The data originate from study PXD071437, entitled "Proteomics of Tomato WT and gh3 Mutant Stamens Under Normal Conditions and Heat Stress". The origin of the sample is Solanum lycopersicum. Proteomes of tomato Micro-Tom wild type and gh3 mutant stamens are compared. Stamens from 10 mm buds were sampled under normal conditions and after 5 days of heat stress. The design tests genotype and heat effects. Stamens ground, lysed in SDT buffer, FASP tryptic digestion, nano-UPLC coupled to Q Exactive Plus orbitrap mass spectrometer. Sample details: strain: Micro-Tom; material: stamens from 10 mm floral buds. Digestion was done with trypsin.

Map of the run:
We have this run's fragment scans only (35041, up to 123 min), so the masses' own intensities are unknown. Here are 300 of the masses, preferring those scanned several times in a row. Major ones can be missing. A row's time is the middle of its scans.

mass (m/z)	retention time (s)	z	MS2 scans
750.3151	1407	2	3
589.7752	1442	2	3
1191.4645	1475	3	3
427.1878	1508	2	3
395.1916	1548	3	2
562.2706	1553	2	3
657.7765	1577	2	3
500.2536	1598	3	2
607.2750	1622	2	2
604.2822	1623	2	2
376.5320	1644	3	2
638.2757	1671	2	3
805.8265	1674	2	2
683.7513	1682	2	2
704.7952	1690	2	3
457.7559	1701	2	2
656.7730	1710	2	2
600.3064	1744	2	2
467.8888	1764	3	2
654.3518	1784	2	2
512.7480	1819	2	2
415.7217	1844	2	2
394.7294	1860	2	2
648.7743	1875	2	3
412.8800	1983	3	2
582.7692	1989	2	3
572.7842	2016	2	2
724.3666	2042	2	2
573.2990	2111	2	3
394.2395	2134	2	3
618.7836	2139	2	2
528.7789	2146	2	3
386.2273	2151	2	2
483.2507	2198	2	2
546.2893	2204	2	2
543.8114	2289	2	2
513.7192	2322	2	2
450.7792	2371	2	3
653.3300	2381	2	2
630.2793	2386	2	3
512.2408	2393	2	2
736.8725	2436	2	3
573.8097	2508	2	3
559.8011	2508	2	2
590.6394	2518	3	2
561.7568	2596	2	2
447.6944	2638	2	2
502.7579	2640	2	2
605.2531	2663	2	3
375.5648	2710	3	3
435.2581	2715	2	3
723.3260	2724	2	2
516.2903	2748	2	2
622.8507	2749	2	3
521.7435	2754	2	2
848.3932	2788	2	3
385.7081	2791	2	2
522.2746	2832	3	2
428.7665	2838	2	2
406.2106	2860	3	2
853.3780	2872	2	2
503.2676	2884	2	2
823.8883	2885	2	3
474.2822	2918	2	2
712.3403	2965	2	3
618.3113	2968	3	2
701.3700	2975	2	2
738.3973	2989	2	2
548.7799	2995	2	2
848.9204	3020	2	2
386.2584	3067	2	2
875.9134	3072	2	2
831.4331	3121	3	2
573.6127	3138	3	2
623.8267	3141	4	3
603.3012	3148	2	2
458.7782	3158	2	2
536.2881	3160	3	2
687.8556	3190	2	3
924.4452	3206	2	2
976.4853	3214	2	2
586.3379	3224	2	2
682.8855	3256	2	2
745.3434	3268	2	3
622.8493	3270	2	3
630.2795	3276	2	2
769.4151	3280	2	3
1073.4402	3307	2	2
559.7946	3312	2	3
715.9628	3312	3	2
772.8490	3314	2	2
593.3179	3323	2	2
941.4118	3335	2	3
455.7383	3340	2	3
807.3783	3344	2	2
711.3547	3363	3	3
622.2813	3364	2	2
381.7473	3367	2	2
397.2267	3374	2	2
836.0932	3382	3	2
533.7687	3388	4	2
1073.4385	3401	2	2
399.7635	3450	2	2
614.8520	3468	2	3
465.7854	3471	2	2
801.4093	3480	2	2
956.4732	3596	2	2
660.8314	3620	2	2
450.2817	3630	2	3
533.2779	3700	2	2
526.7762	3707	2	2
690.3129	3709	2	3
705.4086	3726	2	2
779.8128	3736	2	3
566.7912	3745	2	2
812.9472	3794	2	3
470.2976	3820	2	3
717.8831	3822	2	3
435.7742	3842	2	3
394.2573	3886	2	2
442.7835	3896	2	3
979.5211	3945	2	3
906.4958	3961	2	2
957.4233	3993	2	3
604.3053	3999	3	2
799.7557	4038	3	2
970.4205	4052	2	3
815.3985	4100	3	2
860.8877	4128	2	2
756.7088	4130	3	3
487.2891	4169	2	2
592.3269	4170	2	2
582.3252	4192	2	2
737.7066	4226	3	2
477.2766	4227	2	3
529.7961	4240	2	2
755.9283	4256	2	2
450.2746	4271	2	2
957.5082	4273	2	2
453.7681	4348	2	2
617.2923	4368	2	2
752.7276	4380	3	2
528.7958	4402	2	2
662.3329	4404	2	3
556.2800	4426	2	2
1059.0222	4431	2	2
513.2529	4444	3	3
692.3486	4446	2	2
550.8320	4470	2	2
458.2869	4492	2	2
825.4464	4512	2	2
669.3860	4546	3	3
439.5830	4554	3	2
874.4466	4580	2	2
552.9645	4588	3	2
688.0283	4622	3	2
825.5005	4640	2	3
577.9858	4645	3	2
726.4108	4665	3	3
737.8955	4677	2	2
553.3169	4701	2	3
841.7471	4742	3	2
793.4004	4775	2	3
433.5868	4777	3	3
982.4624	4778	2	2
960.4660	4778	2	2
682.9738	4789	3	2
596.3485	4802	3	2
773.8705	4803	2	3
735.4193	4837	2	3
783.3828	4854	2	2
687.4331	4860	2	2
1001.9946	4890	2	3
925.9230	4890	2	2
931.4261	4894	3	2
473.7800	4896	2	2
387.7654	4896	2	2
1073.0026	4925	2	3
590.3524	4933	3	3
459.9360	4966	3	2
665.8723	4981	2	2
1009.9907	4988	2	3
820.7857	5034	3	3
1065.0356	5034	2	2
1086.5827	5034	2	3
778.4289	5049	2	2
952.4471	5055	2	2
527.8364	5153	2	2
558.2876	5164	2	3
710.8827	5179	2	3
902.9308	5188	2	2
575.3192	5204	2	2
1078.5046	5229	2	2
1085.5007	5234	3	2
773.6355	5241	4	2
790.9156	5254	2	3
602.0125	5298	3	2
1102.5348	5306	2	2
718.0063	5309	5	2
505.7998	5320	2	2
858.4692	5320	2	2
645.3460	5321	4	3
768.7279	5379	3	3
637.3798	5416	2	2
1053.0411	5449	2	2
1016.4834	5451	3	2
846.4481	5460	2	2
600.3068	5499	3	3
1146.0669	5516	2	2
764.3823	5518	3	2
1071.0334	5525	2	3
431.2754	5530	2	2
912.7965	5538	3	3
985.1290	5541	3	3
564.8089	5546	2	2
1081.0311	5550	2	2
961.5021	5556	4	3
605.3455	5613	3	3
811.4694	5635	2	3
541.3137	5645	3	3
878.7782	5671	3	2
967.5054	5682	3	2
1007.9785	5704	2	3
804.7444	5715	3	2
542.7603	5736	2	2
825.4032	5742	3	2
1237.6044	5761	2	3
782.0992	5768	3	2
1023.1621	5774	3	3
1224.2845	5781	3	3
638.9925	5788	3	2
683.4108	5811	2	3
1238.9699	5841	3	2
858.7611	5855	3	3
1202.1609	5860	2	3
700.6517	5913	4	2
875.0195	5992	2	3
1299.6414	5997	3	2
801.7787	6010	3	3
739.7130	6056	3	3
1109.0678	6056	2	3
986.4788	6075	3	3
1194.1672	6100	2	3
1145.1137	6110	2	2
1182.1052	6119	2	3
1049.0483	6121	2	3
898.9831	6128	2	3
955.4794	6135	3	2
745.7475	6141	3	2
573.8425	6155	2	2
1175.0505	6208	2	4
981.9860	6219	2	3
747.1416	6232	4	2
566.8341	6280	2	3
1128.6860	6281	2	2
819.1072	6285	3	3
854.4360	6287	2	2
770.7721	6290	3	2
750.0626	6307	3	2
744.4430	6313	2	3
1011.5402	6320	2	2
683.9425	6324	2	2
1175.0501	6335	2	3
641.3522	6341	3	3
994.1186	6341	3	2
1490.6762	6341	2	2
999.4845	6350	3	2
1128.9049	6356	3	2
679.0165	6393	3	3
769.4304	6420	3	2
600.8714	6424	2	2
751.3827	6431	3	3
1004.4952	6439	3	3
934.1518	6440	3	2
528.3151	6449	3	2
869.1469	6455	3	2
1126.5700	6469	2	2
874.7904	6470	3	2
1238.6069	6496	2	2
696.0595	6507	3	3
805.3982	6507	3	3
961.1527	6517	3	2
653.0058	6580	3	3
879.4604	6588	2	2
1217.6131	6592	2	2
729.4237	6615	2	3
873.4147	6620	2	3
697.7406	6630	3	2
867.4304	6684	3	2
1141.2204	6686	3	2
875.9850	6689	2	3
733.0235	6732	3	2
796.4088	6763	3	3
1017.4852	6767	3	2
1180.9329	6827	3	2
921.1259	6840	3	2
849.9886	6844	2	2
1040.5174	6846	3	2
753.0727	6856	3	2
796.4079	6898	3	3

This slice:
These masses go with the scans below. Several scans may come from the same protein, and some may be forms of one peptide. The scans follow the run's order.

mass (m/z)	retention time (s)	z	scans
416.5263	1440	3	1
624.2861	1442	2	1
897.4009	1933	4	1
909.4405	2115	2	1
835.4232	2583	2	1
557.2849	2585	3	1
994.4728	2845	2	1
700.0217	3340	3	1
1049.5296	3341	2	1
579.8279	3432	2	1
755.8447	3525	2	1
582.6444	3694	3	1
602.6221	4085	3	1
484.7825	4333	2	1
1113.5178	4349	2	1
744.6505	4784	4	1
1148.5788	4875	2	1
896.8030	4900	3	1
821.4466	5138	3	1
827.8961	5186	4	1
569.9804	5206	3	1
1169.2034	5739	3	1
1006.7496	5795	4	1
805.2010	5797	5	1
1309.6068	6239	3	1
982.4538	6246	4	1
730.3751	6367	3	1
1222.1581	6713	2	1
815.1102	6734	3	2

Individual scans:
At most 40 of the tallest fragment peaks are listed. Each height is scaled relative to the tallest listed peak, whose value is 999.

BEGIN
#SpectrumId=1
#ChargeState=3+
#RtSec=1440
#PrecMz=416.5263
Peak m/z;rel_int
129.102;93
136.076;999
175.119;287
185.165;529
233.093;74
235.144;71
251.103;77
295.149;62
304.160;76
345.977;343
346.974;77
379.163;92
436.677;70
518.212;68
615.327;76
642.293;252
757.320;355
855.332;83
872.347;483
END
Assignment: IVYDDSNHER
P(correct): 0.99
Source protein: Cytochrome b-c1 complex subunit Rieske, mitochondrial (LOC101257727, A0A3Q7JLM2)
Ion assignments:
136.076 → Y immonium
175.119 → y1
185.165 → a2
304.160 → y2
379.163 → y6++
436.677 → y7++
518.212 → y8++
642.293 → y5
757.320 → y6
872.347 → y7

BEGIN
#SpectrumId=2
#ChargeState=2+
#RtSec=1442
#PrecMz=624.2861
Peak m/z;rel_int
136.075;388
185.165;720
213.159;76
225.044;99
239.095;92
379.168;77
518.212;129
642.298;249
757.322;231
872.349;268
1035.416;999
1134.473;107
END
Same neutral mass as scan 1, in a different charge state and at about the same time. The peaks in common include scan 1's y5, y6, y6++, y7 and y8++.
Assignment: IVYDDSNHER
P(correct): 0.99
Source protein: Cytochrome b-c1 complex subunit Rieske, mitochondrial (LOC101257727, A0A3Q7JLM2)
Ion assignments:
136.075 → Y immonium
185.165 → a2
213.159 → b2
379.168 → y6++
518.212 → y8++
642.298 → y5
757.322 → y6
872.349 → y7
1035.416 → y8
1134.473 → y9

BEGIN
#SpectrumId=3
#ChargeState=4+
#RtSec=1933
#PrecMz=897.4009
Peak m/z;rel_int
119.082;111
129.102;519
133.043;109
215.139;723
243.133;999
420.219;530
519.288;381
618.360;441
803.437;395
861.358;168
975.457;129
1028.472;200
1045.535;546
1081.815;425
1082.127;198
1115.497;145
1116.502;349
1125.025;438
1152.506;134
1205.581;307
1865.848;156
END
Assignment: unassigned

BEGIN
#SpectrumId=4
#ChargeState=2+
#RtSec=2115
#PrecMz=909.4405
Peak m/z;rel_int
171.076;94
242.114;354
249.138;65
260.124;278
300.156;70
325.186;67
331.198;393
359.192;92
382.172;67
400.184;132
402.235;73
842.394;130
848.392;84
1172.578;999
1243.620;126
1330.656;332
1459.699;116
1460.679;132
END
Assignment: STAVESAPVQSTEEAPSK
P(correct): 0.90
Source protein: Actinidain (A0A3Q7ETP6)
Ion assignments:
171.076 → b2-H2O
242.114 → b3-H2O
260.124 → b3
300.156 → int(AVE)
325.186 → int(PVQ)
331.198 → y3
359.192 → b4
402.235 → y4
848.392 → y8
1172.578 → y11
1243.620 → y12
1330.656 → y13
1459.699 → y14

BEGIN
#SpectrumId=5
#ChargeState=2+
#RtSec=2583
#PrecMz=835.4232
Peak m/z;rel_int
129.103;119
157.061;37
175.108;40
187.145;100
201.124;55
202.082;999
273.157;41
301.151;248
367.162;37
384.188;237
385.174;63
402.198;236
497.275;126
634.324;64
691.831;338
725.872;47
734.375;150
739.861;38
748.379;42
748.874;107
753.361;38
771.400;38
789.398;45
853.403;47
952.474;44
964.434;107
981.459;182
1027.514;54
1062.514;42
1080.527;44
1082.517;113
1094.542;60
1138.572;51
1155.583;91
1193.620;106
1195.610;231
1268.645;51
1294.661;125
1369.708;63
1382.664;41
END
Assignment: SNVTIQTHKEEDLVG
P(correct): 0.99
Source protein: Ferredoxin (LOC101265784, A0A3Q7IIT3)
Ion assignments:
175.108 → y2
201.124 → int(VT)
202.082 → b2
273.157 → a3
301.151 → b3
384.188 → b4-H2O
385.174 → b4-NH3
402.198 → b4
497.275 → b5-H2O
634.324 → b11++
691.831 → b12++
725.872 → y13-H2O++
739.861 → b13-NH3++
748.379 → b13++
771.400 → y7-H2O
789.398 → y7
1027.514 → y9
1138.572 → b10
1155.583 → y10
1268.645 → y11
1369.708 → y12
1382.664 → b12

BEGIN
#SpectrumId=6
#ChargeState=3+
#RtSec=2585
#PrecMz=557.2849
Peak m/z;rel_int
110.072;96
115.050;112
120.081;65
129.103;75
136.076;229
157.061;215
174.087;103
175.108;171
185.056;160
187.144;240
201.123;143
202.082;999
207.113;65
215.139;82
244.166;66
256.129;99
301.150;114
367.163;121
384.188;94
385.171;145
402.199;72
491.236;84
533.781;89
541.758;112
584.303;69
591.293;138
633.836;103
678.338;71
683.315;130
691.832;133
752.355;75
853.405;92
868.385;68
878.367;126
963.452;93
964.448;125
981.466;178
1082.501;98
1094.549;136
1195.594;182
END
Same neutral mass as scan 5, at another charge and at about the same time. Recurring here: scan 5's b2, b3, b4, b12++ and y2.
Assignment: SNVTIQTHKEEDLVG
P(correct): 0.90
Source protein: Ferredoxin (LOC101265784, A0A3Q7IIT3)
Ion assignments:
110.072 → H immonium
174.087 → a2
175.108 → y2
185.056 → b2-NH3
202.082 → b2
301.150 → b3
384.188 → b4-H2O
385.171 → b4-NH3
402.199 → b4
683.315 → b12-NH3++
691.832 → b12++

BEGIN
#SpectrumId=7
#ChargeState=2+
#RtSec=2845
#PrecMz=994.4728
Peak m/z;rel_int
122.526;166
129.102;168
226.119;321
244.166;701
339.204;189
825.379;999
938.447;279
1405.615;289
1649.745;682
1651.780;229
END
Assignment: IPQPFTGSQDEQSSGNAPK
P(correct): 0.60
Alternatives: none of these - 0.40
Source protein: Actinidain (A0A3Q7ETP6), if the peptide is right
Ion assignments:
129.102 → y1-H2O
226.119 → int(PQ)
244.166 → y2
339.204 → b3
825.379 → y16++
1405.615 → y14
1649.745 → y16

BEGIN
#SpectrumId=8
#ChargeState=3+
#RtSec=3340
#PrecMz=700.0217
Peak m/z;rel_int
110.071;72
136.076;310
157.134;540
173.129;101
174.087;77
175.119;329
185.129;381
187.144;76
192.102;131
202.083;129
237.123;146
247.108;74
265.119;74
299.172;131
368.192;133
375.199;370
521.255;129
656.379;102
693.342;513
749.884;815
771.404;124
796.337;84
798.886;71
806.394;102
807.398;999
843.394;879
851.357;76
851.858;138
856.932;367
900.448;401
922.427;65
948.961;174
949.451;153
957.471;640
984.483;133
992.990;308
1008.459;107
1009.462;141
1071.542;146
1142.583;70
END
Assignment: LANSVDLGTLRDPQQDAER
P(correct): 0.99
Source protein: Cytochrome b-c1 complex subunit Rieske, mitochondrial (LOC101257727, A0A3Q7JLM2)
Ion assignments:
157.134 → a2
174.087 → int(NS-CO)
175.119 → y1
185.129 → b2
202.083 → int(NS)
299.172 → b3
368.192 → b4-H2O
375.199 → y3
693.342 → y12++
749.884 → y13++
798.886 → y14-NH3++
807.398 → y14++
843.394 → y7
856.932 → y15++
900.448 → y16++
948.961 → y17-NH3++
957.471 → y17++
984.483 → y18-NH3++
992.990 → y18++

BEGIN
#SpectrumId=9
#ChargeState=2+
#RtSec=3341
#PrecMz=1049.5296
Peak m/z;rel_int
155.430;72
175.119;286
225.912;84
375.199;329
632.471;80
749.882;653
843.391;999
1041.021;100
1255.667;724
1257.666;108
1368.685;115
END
Same neutral mass as scan 8, in a different charge state and at about the same time. Recurring here: that scan's y1, y3, y7 and y13++.
Assignment: LANSVDLGTLRDPQQDAER
P(correct): 0.60
Alternatives: none of these - 0.40
Source protein: Cytochrome b-c1 complex subunit Rieske, mitochondrial (LOC101257727, A0A3Q7JLM2), if the peptide is right
Ion assignments:
175.119 → y1
375.199 → y3
749.882 → y13++
843.391 → y7
1041.021 → p-NH3++
1255.667 → b12

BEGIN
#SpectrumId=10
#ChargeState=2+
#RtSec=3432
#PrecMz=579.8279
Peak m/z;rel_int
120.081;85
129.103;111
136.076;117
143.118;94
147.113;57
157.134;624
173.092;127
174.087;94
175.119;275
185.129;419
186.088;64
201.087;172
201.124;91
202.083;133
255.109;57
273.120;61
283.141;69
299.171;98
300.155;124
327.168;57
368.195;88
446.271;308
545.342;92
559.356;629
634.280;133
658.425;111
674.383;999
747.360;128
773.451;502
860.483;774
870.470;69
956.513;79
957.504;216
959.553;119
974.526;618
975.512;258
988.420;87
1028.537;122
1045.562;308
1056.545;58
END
Against scan 8, this peptide measures about 939.40 Da lighter. The peaks in common include that scan's b2, b3 and y1.
Assignment: LANSVDLGTLR
P(correct): 0.99
Source protein: Cytochrome b-c1 complex subunit Rieske, mitochondrial (LOC101257727, A0A3Q7JLM2)
Ion assignments:
157.134 → a2
174.087 → int(NS-CO)
175.119 → y1
185.129 → b2
186.088 → int(AN)
202.083 → int(NS)
255.109 → int(ANS-H2O)
273.120 → int(ANS)
299.171 → b3
368.195 → b4-H2O
446.271 → y4
559.356 → y5
674.383 → y6
773.451 → y7
860.483 → y8
956.513 → y9-H2O
957.504 → y9-NH3
974.526 → y9
1028.537 → y10-NH3
1045.562 → y10
Probably mixed in: AEVSDISIAVR [z=2] - b2 201.087, b3 300.155, y5 545.342, y6 658.425, y9 959.553

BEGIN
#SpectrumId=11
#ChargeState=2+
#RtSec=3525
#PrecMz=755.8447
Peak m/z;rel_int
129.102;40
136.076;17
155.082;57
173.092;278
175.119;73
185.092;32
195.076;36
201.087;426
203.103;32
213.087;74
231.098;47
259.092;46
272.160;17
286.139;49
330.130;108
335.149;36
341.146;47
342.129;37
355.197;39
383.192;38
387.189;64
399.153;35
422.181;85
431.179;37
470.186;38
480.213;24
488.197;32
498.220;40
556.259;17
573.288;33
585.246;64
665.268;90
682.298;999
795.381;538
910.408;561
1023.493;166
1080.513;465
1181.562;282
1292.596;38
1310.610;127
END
Assignment: AEETGLDLPYSC[Carbamidomethyl]R
P(correct): 0.99
Source protein: Ferredoxin (LOC101265784, A0A3Q7IIT3)
Ion assignments:
136.076 → Y immonium
173.092 → a2
175.119 → y1
201.087 → b2
203.103 → int(ET-CO)
213.087 → int(ET-H2O)
231.098 → int(ET)
259.092 → int(EE)
272.160 → int(TGL)
286.139 → int(GLD)
330.130 → b3
335.149 → y2
387.189 → int(TGLD)
422.181 → y3
431.179 → b4
470.186 → b5-H2O
488.197 → b5
585.246 → y4
665.268 → y5-NH3
682.298 → y5
795.381 → y6
910.408 → y7
1023.493 → y8
1080.513 → y9
1181.562 → y10
1292.596 → y11-H2O
1310.610 → y11

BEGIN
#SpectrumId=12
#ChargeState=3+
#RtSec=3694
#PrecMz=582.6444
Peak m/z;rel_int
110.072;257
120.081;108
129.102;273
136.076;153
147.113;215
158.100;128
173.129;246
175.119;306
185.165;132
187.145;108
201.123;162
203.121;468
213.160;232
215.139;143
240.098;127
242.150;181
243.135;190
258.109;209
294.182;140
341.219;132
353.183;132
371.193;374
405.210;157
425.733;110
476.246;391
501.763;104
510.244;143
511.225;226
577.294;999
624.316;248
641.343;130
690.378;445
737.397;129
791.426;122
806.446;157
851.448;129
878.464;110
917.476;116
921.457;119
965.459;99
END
Assignment: QYVHLLNSTLTATER
P(correct): 0.99
Source protein: serine--tRNA ligase (A0A3Q7EPA9)
Ion assignments:
110.072 → H immonium
136.076 → Y immonium
175.119 → y1
187.145 → int(TL-CO)
215.139 → int(TL)
341.219 → int(LLN)
405.210 → y3
425.733 → b7-H2O++
476.246 → y4
510.244 → b4-H2O
511.225 → b4-NH3
577.294 → y5
624.316 → b5-NH3
641.343 → b5
690.378 → y6
737.397 → b6-NH3
791.426 → y7
851.448 → b7-NH3
878.464 → y8

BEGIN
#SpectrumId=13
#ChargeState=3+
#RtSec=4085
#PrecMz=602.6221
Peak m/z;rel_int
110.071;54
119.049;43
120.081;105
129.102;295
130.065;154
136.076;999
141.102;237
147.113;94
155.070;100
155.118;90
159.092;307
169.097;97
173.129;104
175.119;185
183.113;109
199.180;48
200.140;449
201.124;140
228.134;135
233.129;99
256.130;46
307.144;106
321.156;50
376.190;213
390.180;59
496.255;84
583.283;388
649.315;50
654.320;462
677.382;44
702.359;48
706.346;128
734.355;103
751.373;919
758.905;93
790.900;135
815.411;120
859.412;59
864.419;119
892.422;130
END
Assignment: KYDLEGWYPASSAYR
P(correct): 0.99
Source protein: serine--tRNA ligase (A0A3Q7EPA9)
Ion assignments:
136.076 → Y immonium
141.102 → int(PA-CO)
159.092 → W immonium
169.097 → int(PA)
175.119 → y1
256.130 → int(PAS)
321.156 → y2-NH3
376.190 → y7++
496.255 → y4
583.283 → y5
649.315 → b5
654.320 → y6
706.346 → b6
751.373 → y7
864.419 → a7
892.422 → b7

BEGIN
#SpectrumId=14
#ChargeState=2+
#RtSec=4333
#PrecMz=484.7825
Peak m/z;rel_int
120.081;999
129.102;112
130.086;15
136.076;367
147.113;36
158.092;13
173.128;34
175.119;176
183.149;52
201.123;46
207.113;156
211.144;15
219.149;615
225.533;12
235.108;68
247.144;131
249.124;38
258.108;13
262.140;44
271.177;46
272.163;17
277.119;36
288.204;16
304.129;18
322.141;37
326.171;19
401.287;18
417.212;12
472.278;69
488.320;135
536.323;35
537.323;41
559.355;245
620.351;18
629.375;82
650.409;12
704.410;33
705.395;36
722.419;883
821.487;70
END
Assignment: FVYASLLR
P(correct): 0.99
Source protein: Cytochrome b-c1 complex subunit Rieske, mitochondrial (LOC101257727, A0A3Q7JLM2)
Ion assignments:
120.081 → F immonium
136.076 → Y immonium
158.092 → y1-NH3
173.128 → int(SL-CO)
175.119 → y1
201.123 → int(SL)
207.113 → int(YA-CO)
219.149 → a2
235.108 → int(YA)
247.144 → b2
271.177 → y2-NH3
288.204 → y2
304.129 → int(YAS-H2O)
322.141 → int(YAS)
401.287 → y3
488.320 → y4
559.355 → y5
704.410 → y6-H2O
705.395 → y6-NH3
722.419 → y6
821.487 → y7

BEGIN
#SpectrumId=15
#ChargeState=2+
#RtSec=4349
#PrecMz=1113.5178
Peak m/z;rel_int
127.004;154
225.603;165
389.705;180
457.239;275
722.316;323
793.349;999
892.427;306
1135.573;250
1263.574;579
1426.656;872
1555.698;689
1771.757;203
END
Assignment: GVSNVDVEYEEIVASC[Carbamidomethyl]EQAK
P(correct): 0.90
Source protein: Major facilitator superfamily (MFS) profile domain-containing protein (A0A3Q7G0U2)
Ion assignments:
457.239 → b5
722.316 → y6
793.349 → y7
892.427 → y8
1263.574 → y11
1426.656 → y12
1555.698 → y13

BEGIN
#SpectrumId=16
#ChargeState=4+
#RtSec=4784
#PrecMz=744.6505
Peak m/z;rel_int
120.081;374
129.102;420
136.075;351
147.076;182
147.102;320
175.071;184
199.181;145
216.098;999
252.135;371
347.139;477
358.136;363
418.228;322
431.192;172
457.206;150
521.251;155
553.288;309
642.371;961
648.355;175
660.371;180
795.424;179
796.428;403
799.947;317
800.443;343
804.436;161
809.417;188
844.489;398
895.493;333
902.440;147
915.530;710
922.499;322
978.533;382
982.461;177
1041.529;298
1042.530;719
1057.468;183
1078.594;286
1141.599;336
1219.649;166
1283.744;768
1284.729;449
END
Assignment: SSNSVSPAHQLGLVSDLPATVAAIKNPSSK
P(correct): 0.60
Alternatives: none of these - 0.40
Source protein: Cytochrome b-c1 complex subunit Rieske, mitochondrial (LOC101257727, A0A3Q7JLM2), if the peptide is right
Ion assignments:
129.102 → y1-H2O
147.076 → a2
175.071 → b2
358.136 → b4-H2O
418.228 → y4
457.206 → b5-H2O
642.371 → y13++
660.371 → y6
799.947 → y16++
800.443 → y16++ iso1
844.489 → y8
915.530 → y9
1283.744 → y13

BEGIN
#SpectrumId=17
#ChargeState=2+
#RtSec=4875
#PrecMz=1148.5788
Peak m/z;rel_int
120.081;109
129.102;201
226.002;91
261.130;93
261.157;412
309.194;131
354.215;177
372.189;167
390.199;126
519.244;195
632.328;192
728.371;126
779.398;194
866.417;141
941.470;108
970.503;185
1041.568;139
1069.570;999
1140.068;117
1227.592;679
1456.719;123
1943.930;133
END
Assignment: KGPAPYNLEVPTYSFLEENK
P(correct): 0.99
Source protein: Cytochrome b-c1 complex subunit Rieske, mitochondrial (LOC101257727, A0A3Q7JLM2)
Ion assignments:
120.081 → F immonium
129.102 → y1-H2O
261.157 → y2
354.215 → b4
372.189 → y3-H2O
390.199 → y3
519.244 → y4
632.328 → y5
728.371 → b7
779.398 → y6
970.503 → b9
1069.570 → b10
1140.068 → p-NH3++
1227.592 → y10

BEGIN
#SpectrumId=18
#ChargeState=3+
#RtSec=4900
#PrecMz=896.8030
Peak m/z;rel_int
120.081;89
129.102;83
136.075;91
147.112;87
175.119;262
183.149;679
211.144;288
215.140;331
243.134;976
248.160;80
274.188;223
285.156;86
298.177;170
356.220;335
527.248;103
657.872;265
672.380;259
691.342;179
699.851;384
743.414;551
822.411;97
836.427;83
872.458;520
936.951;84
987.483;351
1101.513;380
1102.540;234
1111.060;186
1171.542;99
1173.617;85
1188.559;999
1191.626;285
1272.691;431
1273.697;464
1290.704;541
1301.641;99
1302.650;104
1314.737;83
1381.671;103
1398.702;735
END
Assignment: LEIIGNLVHDSVPISNDEANNAVVR
P(correct): 0.99
Source protein: serine--tRNA ligase (A0A3Q7EPA9)
Ion assignments:
175.119 → y1
183.149 → int(PI-CO)
211.144 → int(PI)
215.140 → a2
243.134 → b2
274.188 → y2
285.156 → int(IGN)
298.177 → int(PIS)
356.220 → b3
527.248 → int(PISND)
672.380 → y6
691.342 → y13-NH3++
699.851 → y13++
743.414 → y7
872.458 → y8
987.483 → y9
1171.542 → y11-NH3
1173.617 → b11-H2O
1188.559 → y11
1191.626 → b11
1272.691 → b12-H2O
1273.697 → b12-H2O iso1
1290.704 → b12
1301.641 → y12
1302.650 → y12 iso1
1381.671 → y13-NH3
1398.702 → y13

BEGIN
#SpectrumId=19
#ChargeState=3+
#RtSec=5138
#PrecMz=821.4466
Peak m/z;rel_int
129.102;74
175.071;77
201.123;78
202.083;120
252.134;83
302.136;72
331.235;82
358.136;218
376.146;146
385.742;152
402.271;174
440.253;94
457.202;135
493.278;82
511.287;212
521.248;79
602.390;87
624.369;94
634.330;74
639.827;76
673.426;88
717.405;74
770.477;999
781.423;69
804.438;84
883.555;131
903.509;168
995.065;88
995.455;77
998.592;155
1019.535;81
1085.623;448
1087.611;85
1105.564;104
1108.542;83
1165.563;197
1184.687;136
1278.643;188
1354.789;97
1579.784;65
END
Assignment: SSNSVSPAHQLGLVSDLPATVAAIK
P(correct): 0.99
Source protein: Cytochrome b-c1 complex subunit Rieske, mitochondrial (LOC101257727, A0A3Q7JLM2)
Ion assignments:
129.102 → y1-H2O
175.071 → b2
201.123 → int(TV)
202.083 → int(SN)
302.136 → int(VSD)
331.235 → y3
358.136 → b4-H2O
376.146 → b4
385.742 → y8++
402.271 → y4
440.253 → int(PATVA)
457.202 → b5-H2O
511.287 → int(PATVAA)
602.390 → y6
639.827 → b13++
673.426 → y7
770.477 → y8
883.555 → y9
995.455 → b10
998.592 → y10
1085.623 → y11
1087.611 → y22++
1108.542 → b11
1165.563 → b12
1184.687 → y12
1278.643 → b13
1354.789 → y14
1579.784 → b16

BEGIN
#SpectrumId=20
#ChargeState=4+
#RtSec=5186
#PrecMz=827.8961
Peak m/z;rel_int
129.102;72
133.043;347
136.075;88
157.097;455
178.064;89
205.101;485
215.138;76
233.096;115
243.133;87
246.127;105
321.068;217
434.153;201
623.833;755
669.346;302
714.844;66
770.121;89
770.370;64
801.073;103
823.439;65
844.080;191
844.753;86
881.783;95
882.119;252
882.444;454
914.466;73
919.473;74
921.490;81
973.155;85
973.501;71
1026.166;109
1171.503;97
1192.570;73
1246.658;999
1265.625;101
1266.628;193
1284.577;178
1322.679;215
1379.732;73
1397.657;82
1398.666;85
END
Assignment: TMC[Carbamidomethyl]C[Carbamidomethyl]ILENNQREDGVEIPEVLRPYMGGK
P(correct): 0.90
Source protein: serine--tRNA ligase (A0A3Q7EPA9)
Ion assignments:
129.102 → y1-H2O
133.043 → C(cam) immonium
136.075 → Y immonium
157.097 → int(GV)
205.101 → a2
215.138 → int(LE-CO)
233.096 → b2
243.133 → int(LE)
321.068 → int(C[Carbamidomethyl]C[Carbamidomethyl])
434.153 → int(C[Carbamidomethyl]C[Carbamidomethyl]I)
623.833 → y11++
801.073 → y21+++
844.080 → y22+++
881.783 → y23+++
882.119 → y23+++ iso1
919.473 → y24+++
921.490 → y8
1026.166 → y26+++
1192.570 → y21-NH3++
1246.658 → y11
1265.625 → y22++

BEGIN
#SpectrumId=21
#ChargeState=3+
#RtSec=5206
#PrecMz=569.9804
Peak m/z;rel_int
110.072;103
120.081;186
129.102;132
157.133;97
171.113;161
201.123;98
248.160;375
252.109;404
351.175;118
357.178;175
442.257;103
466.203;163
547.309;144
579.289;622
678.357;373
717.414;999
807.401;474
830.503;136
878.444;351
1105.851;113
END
Assignment: NHVDLVEALGIADITK
P(correct): 0.99
Source protein: serine--tRNA ligase (A0A3Q7EPA9)
Ion assignments:
110.072 → H immonium
129.102 → y1-H2O
171.113 → int(LG)
248.160 → y2
252.109 → b2
351.175 → b3
357.178 → int(GIAD)
466.203 → b4
547.309 → y5
579.289 → b5
678.357 → b6
717.414 → y7
807.401 → b7
830.503 → y8
878.444 → b8

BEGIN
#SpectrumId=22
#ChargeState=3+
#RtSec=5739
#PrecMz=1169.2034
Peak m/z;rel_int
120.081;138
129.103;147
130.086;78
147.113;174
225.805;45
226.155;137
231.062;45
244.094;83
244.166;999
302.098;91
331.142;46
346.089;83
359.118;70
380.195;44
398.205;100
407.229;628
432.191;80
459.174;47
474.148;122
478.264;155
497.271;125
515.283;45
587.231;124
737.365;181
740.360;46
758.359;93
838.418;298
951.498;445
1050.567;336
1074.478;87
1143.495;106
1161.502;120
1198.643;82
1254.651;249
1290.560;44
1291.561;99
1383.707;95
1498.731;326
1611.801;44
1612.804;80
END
Assignment: VTAGSVDQSDNSFLDDDQIDEGFVLTC[Carbamidomethyl]VAYPK
P(correct): 0.99
Source protein: Ferredoxin (LOC101265784, A0A3Q7IIT3)
Ion assignments:
120.081 → F immonium
129.103 → y1-H2O
130.086 → y1-NH3
147.113 → y1
226.155 → y2-H2O
231.062 → int(DD)
244.094 → int(DQ)
244.166 → y2
302.098 → int(DEG)
331.142 → int(C[Carbamidomethyl]VA)
346.089 → int(DDD)
359.118 → int(DDQ)
398.205 → b5-H2O
407.229 → y3
432.191 → int(TC[Carbamidomethyl]VA)
459.174 → int(LDDD)
474.148 → int(DDDQ)
478.264 → y4
497.271 → b6-H2O
515.283 → b6
737.365 → y6
740.360 → b8-H2O
758.359 → b8
838.418 → y7
951.498 → y8
1050.567 → y9
1074.478 → b11
1143.495 → b12-H2O
1161.502 → b12
1254.651 → y11
1290.560 → b13-H2O
1291.561 → b13-NH3
1383.707 → y12
1498.731 → y13
1611.801 → y14
1612.804 → y14 iso1

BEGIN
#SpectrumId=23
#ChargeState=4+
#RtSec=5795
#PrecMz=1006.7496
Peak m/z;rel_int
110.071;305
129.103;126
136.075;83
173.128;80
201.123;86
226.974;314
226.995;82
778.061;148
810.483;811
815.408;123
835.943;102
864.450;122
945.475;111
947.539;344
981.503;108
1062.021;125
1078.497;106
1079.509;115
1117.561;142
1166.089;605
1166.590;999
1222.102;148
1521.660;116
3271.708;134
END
Assignment: VTGEGDDKYLIATAEQPLC[Carbamidomethyl]AYHLDDWIHPSQLPLR at M+2
P(correct): 0.60
Alternatives: none of these - 0.40
Source protein: serine--tRNA ligase (A0A3Q7EPA9), if the peptide is right
Ion assignments:
110.071 → H immonium
136.075 → Y immonium
173.128 → a2
201.123 → b2
810.483 → y7
947.539 → y8
1078.497 → b10
1079.509 → b10 iso1
1117.561 → y18++
1166.089 → y19++
1166.590 → y19++ iso1

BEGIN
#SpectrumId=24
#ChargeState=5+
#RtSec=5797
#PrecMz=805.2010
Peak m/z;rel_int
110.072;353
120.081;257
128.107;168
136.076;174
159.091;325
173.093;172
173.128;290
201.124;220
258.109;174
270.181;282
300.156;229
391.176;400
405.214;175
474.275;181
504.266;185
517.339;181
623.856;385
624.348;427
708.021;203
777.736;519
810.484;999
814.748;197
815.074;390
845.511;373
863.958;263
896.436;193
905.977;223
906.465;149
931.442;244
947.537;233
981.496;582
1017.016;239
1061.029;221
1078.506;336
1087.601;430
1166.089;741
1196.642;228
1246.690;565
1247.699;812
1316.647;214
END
Assignment: VTGEGDDKYLIATAEQPLC[Carbamidomethyl]AYHLDDWIHPSQLPLR
P(correct): 0.60
Alternatives: none of these - 0.40
Source protein: serine--tRNA ligase (A0A3Q7EPA9), if the peptide is right
Ion assignments:
110.072 → H immonium
136.076 → Y immonium
159.091 → W immonium
173.093 → int(AT)
173.128 → a2
201.124 → b2
258.109 → int(EQ)
474.275 → y8++
623.856 → y10++
777.736 → y19+++
810.484 → y7
863.958 → y14++
947.537 → y8
1061.029 → y17++
1078.506 → b10
1166.089 → y19++

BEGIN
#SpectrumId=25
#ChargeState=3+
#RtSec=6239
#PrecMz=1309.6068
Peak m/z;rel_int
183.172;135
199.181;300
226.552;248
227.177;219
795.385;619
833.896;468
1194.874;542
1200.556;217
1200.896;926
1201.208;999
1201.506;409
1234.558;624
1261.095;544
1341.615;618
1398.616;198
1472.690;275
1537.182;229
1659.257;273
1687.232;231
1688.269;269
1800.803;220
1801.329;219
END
Assignment: LITPEGPFEFDC[Carbamidomethyl]PDDVSILDRAEETGLDLPYSC[Carbamidomethyl]R
P(correct): 0.60
Alternatives: none of these - 0.40
Source protein: Ferredoxin (LOC101265784, A0A3Q7IIT3), if the peptide is right
Ion assignments:
199.181 → a2
227.177 → b2
795.385 → y6
833.896 → y14++
1200.556 → b21-NH3++
1261.095 → y22++
1398.616 → y24++
1687.232 → y29++

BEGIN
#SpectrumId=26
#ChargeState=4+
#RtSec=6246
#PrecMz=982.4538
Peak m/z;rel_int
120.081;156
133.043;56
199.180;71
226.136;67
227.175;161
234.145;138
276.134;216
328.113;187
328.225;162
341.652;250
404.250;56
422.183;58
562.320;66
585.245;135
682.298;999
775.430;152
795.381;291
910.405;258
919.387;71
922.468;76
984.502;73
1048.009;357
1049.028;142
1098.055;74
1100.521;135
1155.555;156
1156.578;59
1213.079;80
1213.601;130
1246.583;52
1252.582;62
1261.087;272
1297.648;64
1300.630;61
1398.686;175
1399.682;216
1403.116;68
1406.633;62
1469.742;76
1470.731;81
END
Against scan 11, this peptide measures about 2416.11 Da heavier. Recurring here: scan 11's y3, y4, y5, y6 and y7.
Assignment: LITPEGPFEFDC[Carbamidomethyl]PDDVSILDRAEETGLDLPYSC[Carbamidomethyl]R
P(correct): 0.90
Source protein: Ferredoxin (LOC101265784, A0A3Q7IIT3)
Ion assignments:
120.081 → F immonium
133.043 → C(cam) immonium
199.180 → a2
227.175 → b2
328.113 → int(PDD)
328.225 → b3
341.652 → y5++
422.183 → y3
585.245 → y4
682.298 → y5
795.381 → y6
910.405 → y7
984.502 → b9
1048.009 → y18++
1246.583 → b11
1252.582 → y22-NH3++
1261.087 → y22++
1406.633 → b12
Probably mixed in: GFAAFATDFLM[Oxidation]GGVSAAVSK [z=2] - y2 234.145, b3 276.134, y4 404.250, y6 562.320, y9 775.430, y10 922.468, y13 1297.648, y14 1398.686

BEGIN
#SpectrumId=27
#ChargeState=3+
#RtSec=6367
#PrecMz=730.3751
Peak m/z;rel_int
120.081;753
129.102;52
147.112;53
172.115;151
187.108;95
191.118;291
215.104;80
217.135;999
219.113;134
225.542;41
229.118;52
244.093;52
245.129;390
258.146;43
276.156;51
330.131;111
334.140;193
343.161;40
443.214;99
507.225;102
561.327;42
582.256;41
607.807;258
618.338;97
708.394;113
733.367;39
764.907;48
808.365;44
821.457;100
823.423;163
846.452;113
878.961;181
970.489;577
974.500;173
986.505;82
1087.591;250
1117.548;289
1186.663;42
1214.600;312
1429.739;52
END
Assignment: FADVDLVDQVIQLDKEWR
P(correct): 0.90
Source protein: serine--tRNA ligase (A0A3Q7EPA9)
Ion assignments:
120.081 → F immonium
191.118 → a2
219.113 → b2
330.131 → int(DVD)
334.140 → b3
343.161 → int(VDQ)
443.214 → int(DVDL)
618.338 → y4
733.367 → y5
764.907 → y12++
821.457 → y13++
846.452 → y6
878.961 → y14++
974.500 → y7
1087.591 → y8
1186.663 → y9
1429.739 → y11

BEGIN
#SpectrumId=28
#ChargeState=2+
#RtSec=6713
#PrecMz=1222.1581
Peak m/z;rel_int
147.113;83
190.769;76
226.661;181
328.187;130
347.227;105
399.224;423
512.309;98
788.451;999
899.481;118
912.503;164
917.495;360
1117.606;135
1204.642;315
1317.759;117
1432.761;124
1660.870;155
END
Assignment: DVLALASLEVDLSSIEPGSTVTVK
P(correct): 0.99
Source protein: Cytochrome b-c1 complex subunit Rieske, mitochondrial (LOC101257727, A0A3Q7JLM2)
Ion assignments:
147.113 → y1
328.187 → b3
347.227 → y3
399.224 → b4
512.309 → b5
788.451 → y8
899.481 → y9-H2O
912.503 → b9
917.495 → y9
1117.606 → y11
1204.642 → y12
1432.761 → y14
1660.870 → y16

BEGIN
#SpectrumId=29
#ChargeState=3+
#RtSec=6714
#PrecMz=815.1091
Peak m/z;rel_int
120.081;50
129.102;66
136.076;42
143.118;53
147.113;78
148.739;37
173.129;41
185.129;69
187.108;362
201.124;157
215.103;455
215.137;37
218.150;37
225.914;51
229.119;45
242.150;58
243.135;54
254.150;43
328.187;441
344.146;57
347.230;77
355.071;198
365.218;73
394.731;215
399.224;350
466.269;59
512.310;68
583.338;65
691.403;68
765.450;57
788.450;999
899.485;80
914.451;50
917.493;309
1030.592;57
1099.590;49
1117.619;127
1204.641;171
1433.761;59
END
Same neutral mass as scan 28, at another charge and at about the same time. The peaks in common include that scan's b4, b5, y1, y3, y8, y9, y11 and y12.
Assignment: DVLALASLEVDLSSIEPGSTVTVK
P(correct): 0.99
Source protein: Cytochrome b-c1 complex subunit Rieske, mitochondrial (LOC101257727, A0A3Q7JLM2)
Ion assignments:
129.102 → y1-H2O
147.113 → y1
173.129 → int(SL-CO)
185.129 → int(LA)
187.108 → a2
201.124 → int(SL)
215.103 → b2
215.137 → y4-NH3++
229.119 → int(EV)
243.135 → int(LE)
328.187 → b3
344.146 → int(EVD)
347.230 → y3
394.731 → y8++
399.224 → b4
512.310 → b5
583.338 → b6
691.403 → y7
765.450 → b8-H2O
788.450 → y8
899.485 → y9-H2O
917.493 → y9
1030.592 → y10
1099.590 → y11-H2O
1117.619 → y11
1204.641 → y12

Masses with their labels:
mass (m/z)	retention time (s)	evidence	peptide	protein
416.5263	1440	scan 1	IVYDDSNHER	Cytochrome b-c1 complex subunit Rieske, mitochondrial (A0A3Q7JLM2)
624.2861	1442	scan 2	IVYDDSNHER	Cytochrome b-c1 complex subunit Rieske, mitochondrial (A0A3Q7JLM2)
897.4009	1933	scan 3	not assigned	-
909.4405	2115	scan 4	STAVESAPVQSTEEAPSK	Actinidain (A0A3Q7ETP6)
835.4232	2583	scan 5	SNVTIQTHKEEDLVG	Ferredoxin (A0A3Q7IIT3)
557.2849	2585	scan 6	SNVTIQTHKEEDLVG	Ferredoxin (A0A3Q7IIT3)
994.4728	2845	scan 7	IPQPFTGSQDEQSSGNAPK (uncertain)	Actinidain (A0A3Q7ETP6), if the peptide is right
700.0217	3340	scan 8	LANSVDLGTLRDPQQDAER	Cytochrome b-c1 complex subunit Rieske, mitochondrial (A0A3Q7JLM2)
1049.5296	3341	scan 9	LANSVDLGTLRDPQQDAER (uncertain)	Cytochrome b-c1 complex subunit Rieske, mitochondrial (A0A3Q7JLM2), if the peptide is right
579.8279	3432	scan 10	LANSVDLGTLR	Cytochrome b-c1 complex subunit Rieske, mitochondrial (A0A3Q7JLM2)
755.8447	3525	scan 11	AEETGLDLPYSC[Carbamidomethyl]R	Ferredoxin (A0A3Q7IIT3)
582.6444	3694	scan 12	QYVHLLNSTLTATER	serine--tRNA ligase (A0A3Q7EPA9)
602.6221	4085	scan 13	KYDLEGWYPASSAYR	serine--tRNA ligase (A0A3Q7EPA9)
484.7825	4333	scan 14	FVYASLLR	Cytochrome b-c1 complex subunit Rieske, mitochondrial (A0A3Q7JLM2)
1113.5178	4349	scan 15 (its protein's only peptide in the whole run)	GVSNVDVEYEEIVASC[Carbamidomethyl]EQAK	Major facilitator superfamily (MFS) profile domain-containing protein (A0A3Q7G0U2) (rests on one peptide)
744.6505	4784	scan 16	SSNSVSPAHQLGLVSDLPATVAAIKNPSSK (uncertain)	Cytochrome b-c1 complex subunit Rieske, mitochondrial (A0A3Q7JLM2), if the peptide is right
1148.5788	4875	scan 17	KGPAPYNLEVPTYSFLEENK	Cytochrome b-c1 complex subunit Rieske, mitochondrial (A0A3Q7JLM2)
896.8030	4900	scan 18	LEIIGNLVHDSVPISNDEANNAVVR	serine--tRNA ligase (A0A3Q7EPA9)
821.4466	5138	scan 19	SSNSVSPAHQLGLVSDLPATVAAIK	Cytochrome b-c1 complex subunit Rieske, mitochondrial (A0A3Q7JLM2)
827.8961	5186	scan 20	TMC[Carbamidomethyl]C[Carbamidomethyl]ILENNQREDGVEIPEVLRPYMGGK	serine--tRNA ligase (A0A3Q7EPA9)
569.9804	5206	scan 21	NHVDLVEALGIADITK	serine--tRNA ligase (A0A3Q7EPA9)
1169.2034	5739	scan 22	VTAGSVDQSDNSFLDDDQIDEGFVLTC[Carbamidomethyl]VAYPK	Ferredoxin (A0A3Q7IIT3)
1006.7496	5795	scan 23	VTGEGDDKYLIATAEQPLC[Carbamidomethyl]AYHLDDWIHPSQLPLR at M+2 (uncertain)	serine--tRNA ligase (A0A3Q7EPA9), if the peptide is right
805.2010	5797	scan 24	VTGEGDDKYLIATAEQPLC[Carbamidomethyl]AYHLDDWIHPSQLPLR (uncertain)	serine--tRNA ligase (A0A3Q7EPA9), if the peptide is right
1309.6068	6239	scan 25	LITPEGPFEFDC[Carbamidomethyl]PDDVSILDRAEETGLDLPYSC[Carbamidomethyl]R (uncertain)	Ferredoxin (A0A3Q7IIT3), if the peptide is right
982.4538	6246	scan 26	LITPEGPFEFDC[Carbamidomethyl]PDDVSILDRAEETGLDLPYSC[Carbamidomethyl]R	Ferredoxin (A0A3Q7IIT3)
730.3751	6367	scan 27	FADVDLVDQVIQLDKEWR	serine--tRNA ligase (A0A3Q7EPA9)
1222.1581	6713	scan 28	DVLALASLEVDLSSIEPGSTVTVK	Cytochrome b-c1 complex subunit Rieske, mitochondrial (A0A3Q7JLM2)
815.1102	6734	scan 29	DVLALASLEVDLSSIEPGSTVTVK	Cytochrome b-c1 complex subunit Rieske, mitochondrial (A0A3Q7JLM2)

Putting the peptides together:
- Scans 1, 2, 8, 10, 14, 17, 19, 28 and 29: 7 peptides of Cytochrome b-c1 complex subunit Rieske, mitochondrial (LOC101257727, A0A3Q7JLM2). These scans cover residues 55-79, 85-94, 115-122, 137-160, 178-196 and 243-262 of its 266 residues. Scans 9 and 16 may belong here too.
- Scans 5, 6, 11, 22 and 26: 4 peptides of Ferredoxin (LOC101265784, A0A3Q7IIT3). These scans cover residues 54-87 and 98-144 of its 144 residues. Scan 25 may belong here too.
- Scans 12, 13, 18, 20, 21 and 27: 6 peptides of serine--tRNA ligase (A0A3Q7EPA9). These scans cover residues 1172-1189, 1251-1275, 1288-1303, 1516-1530 and 1561-1603 of its 1623 residues. Scans 23 and 24 may belong here too.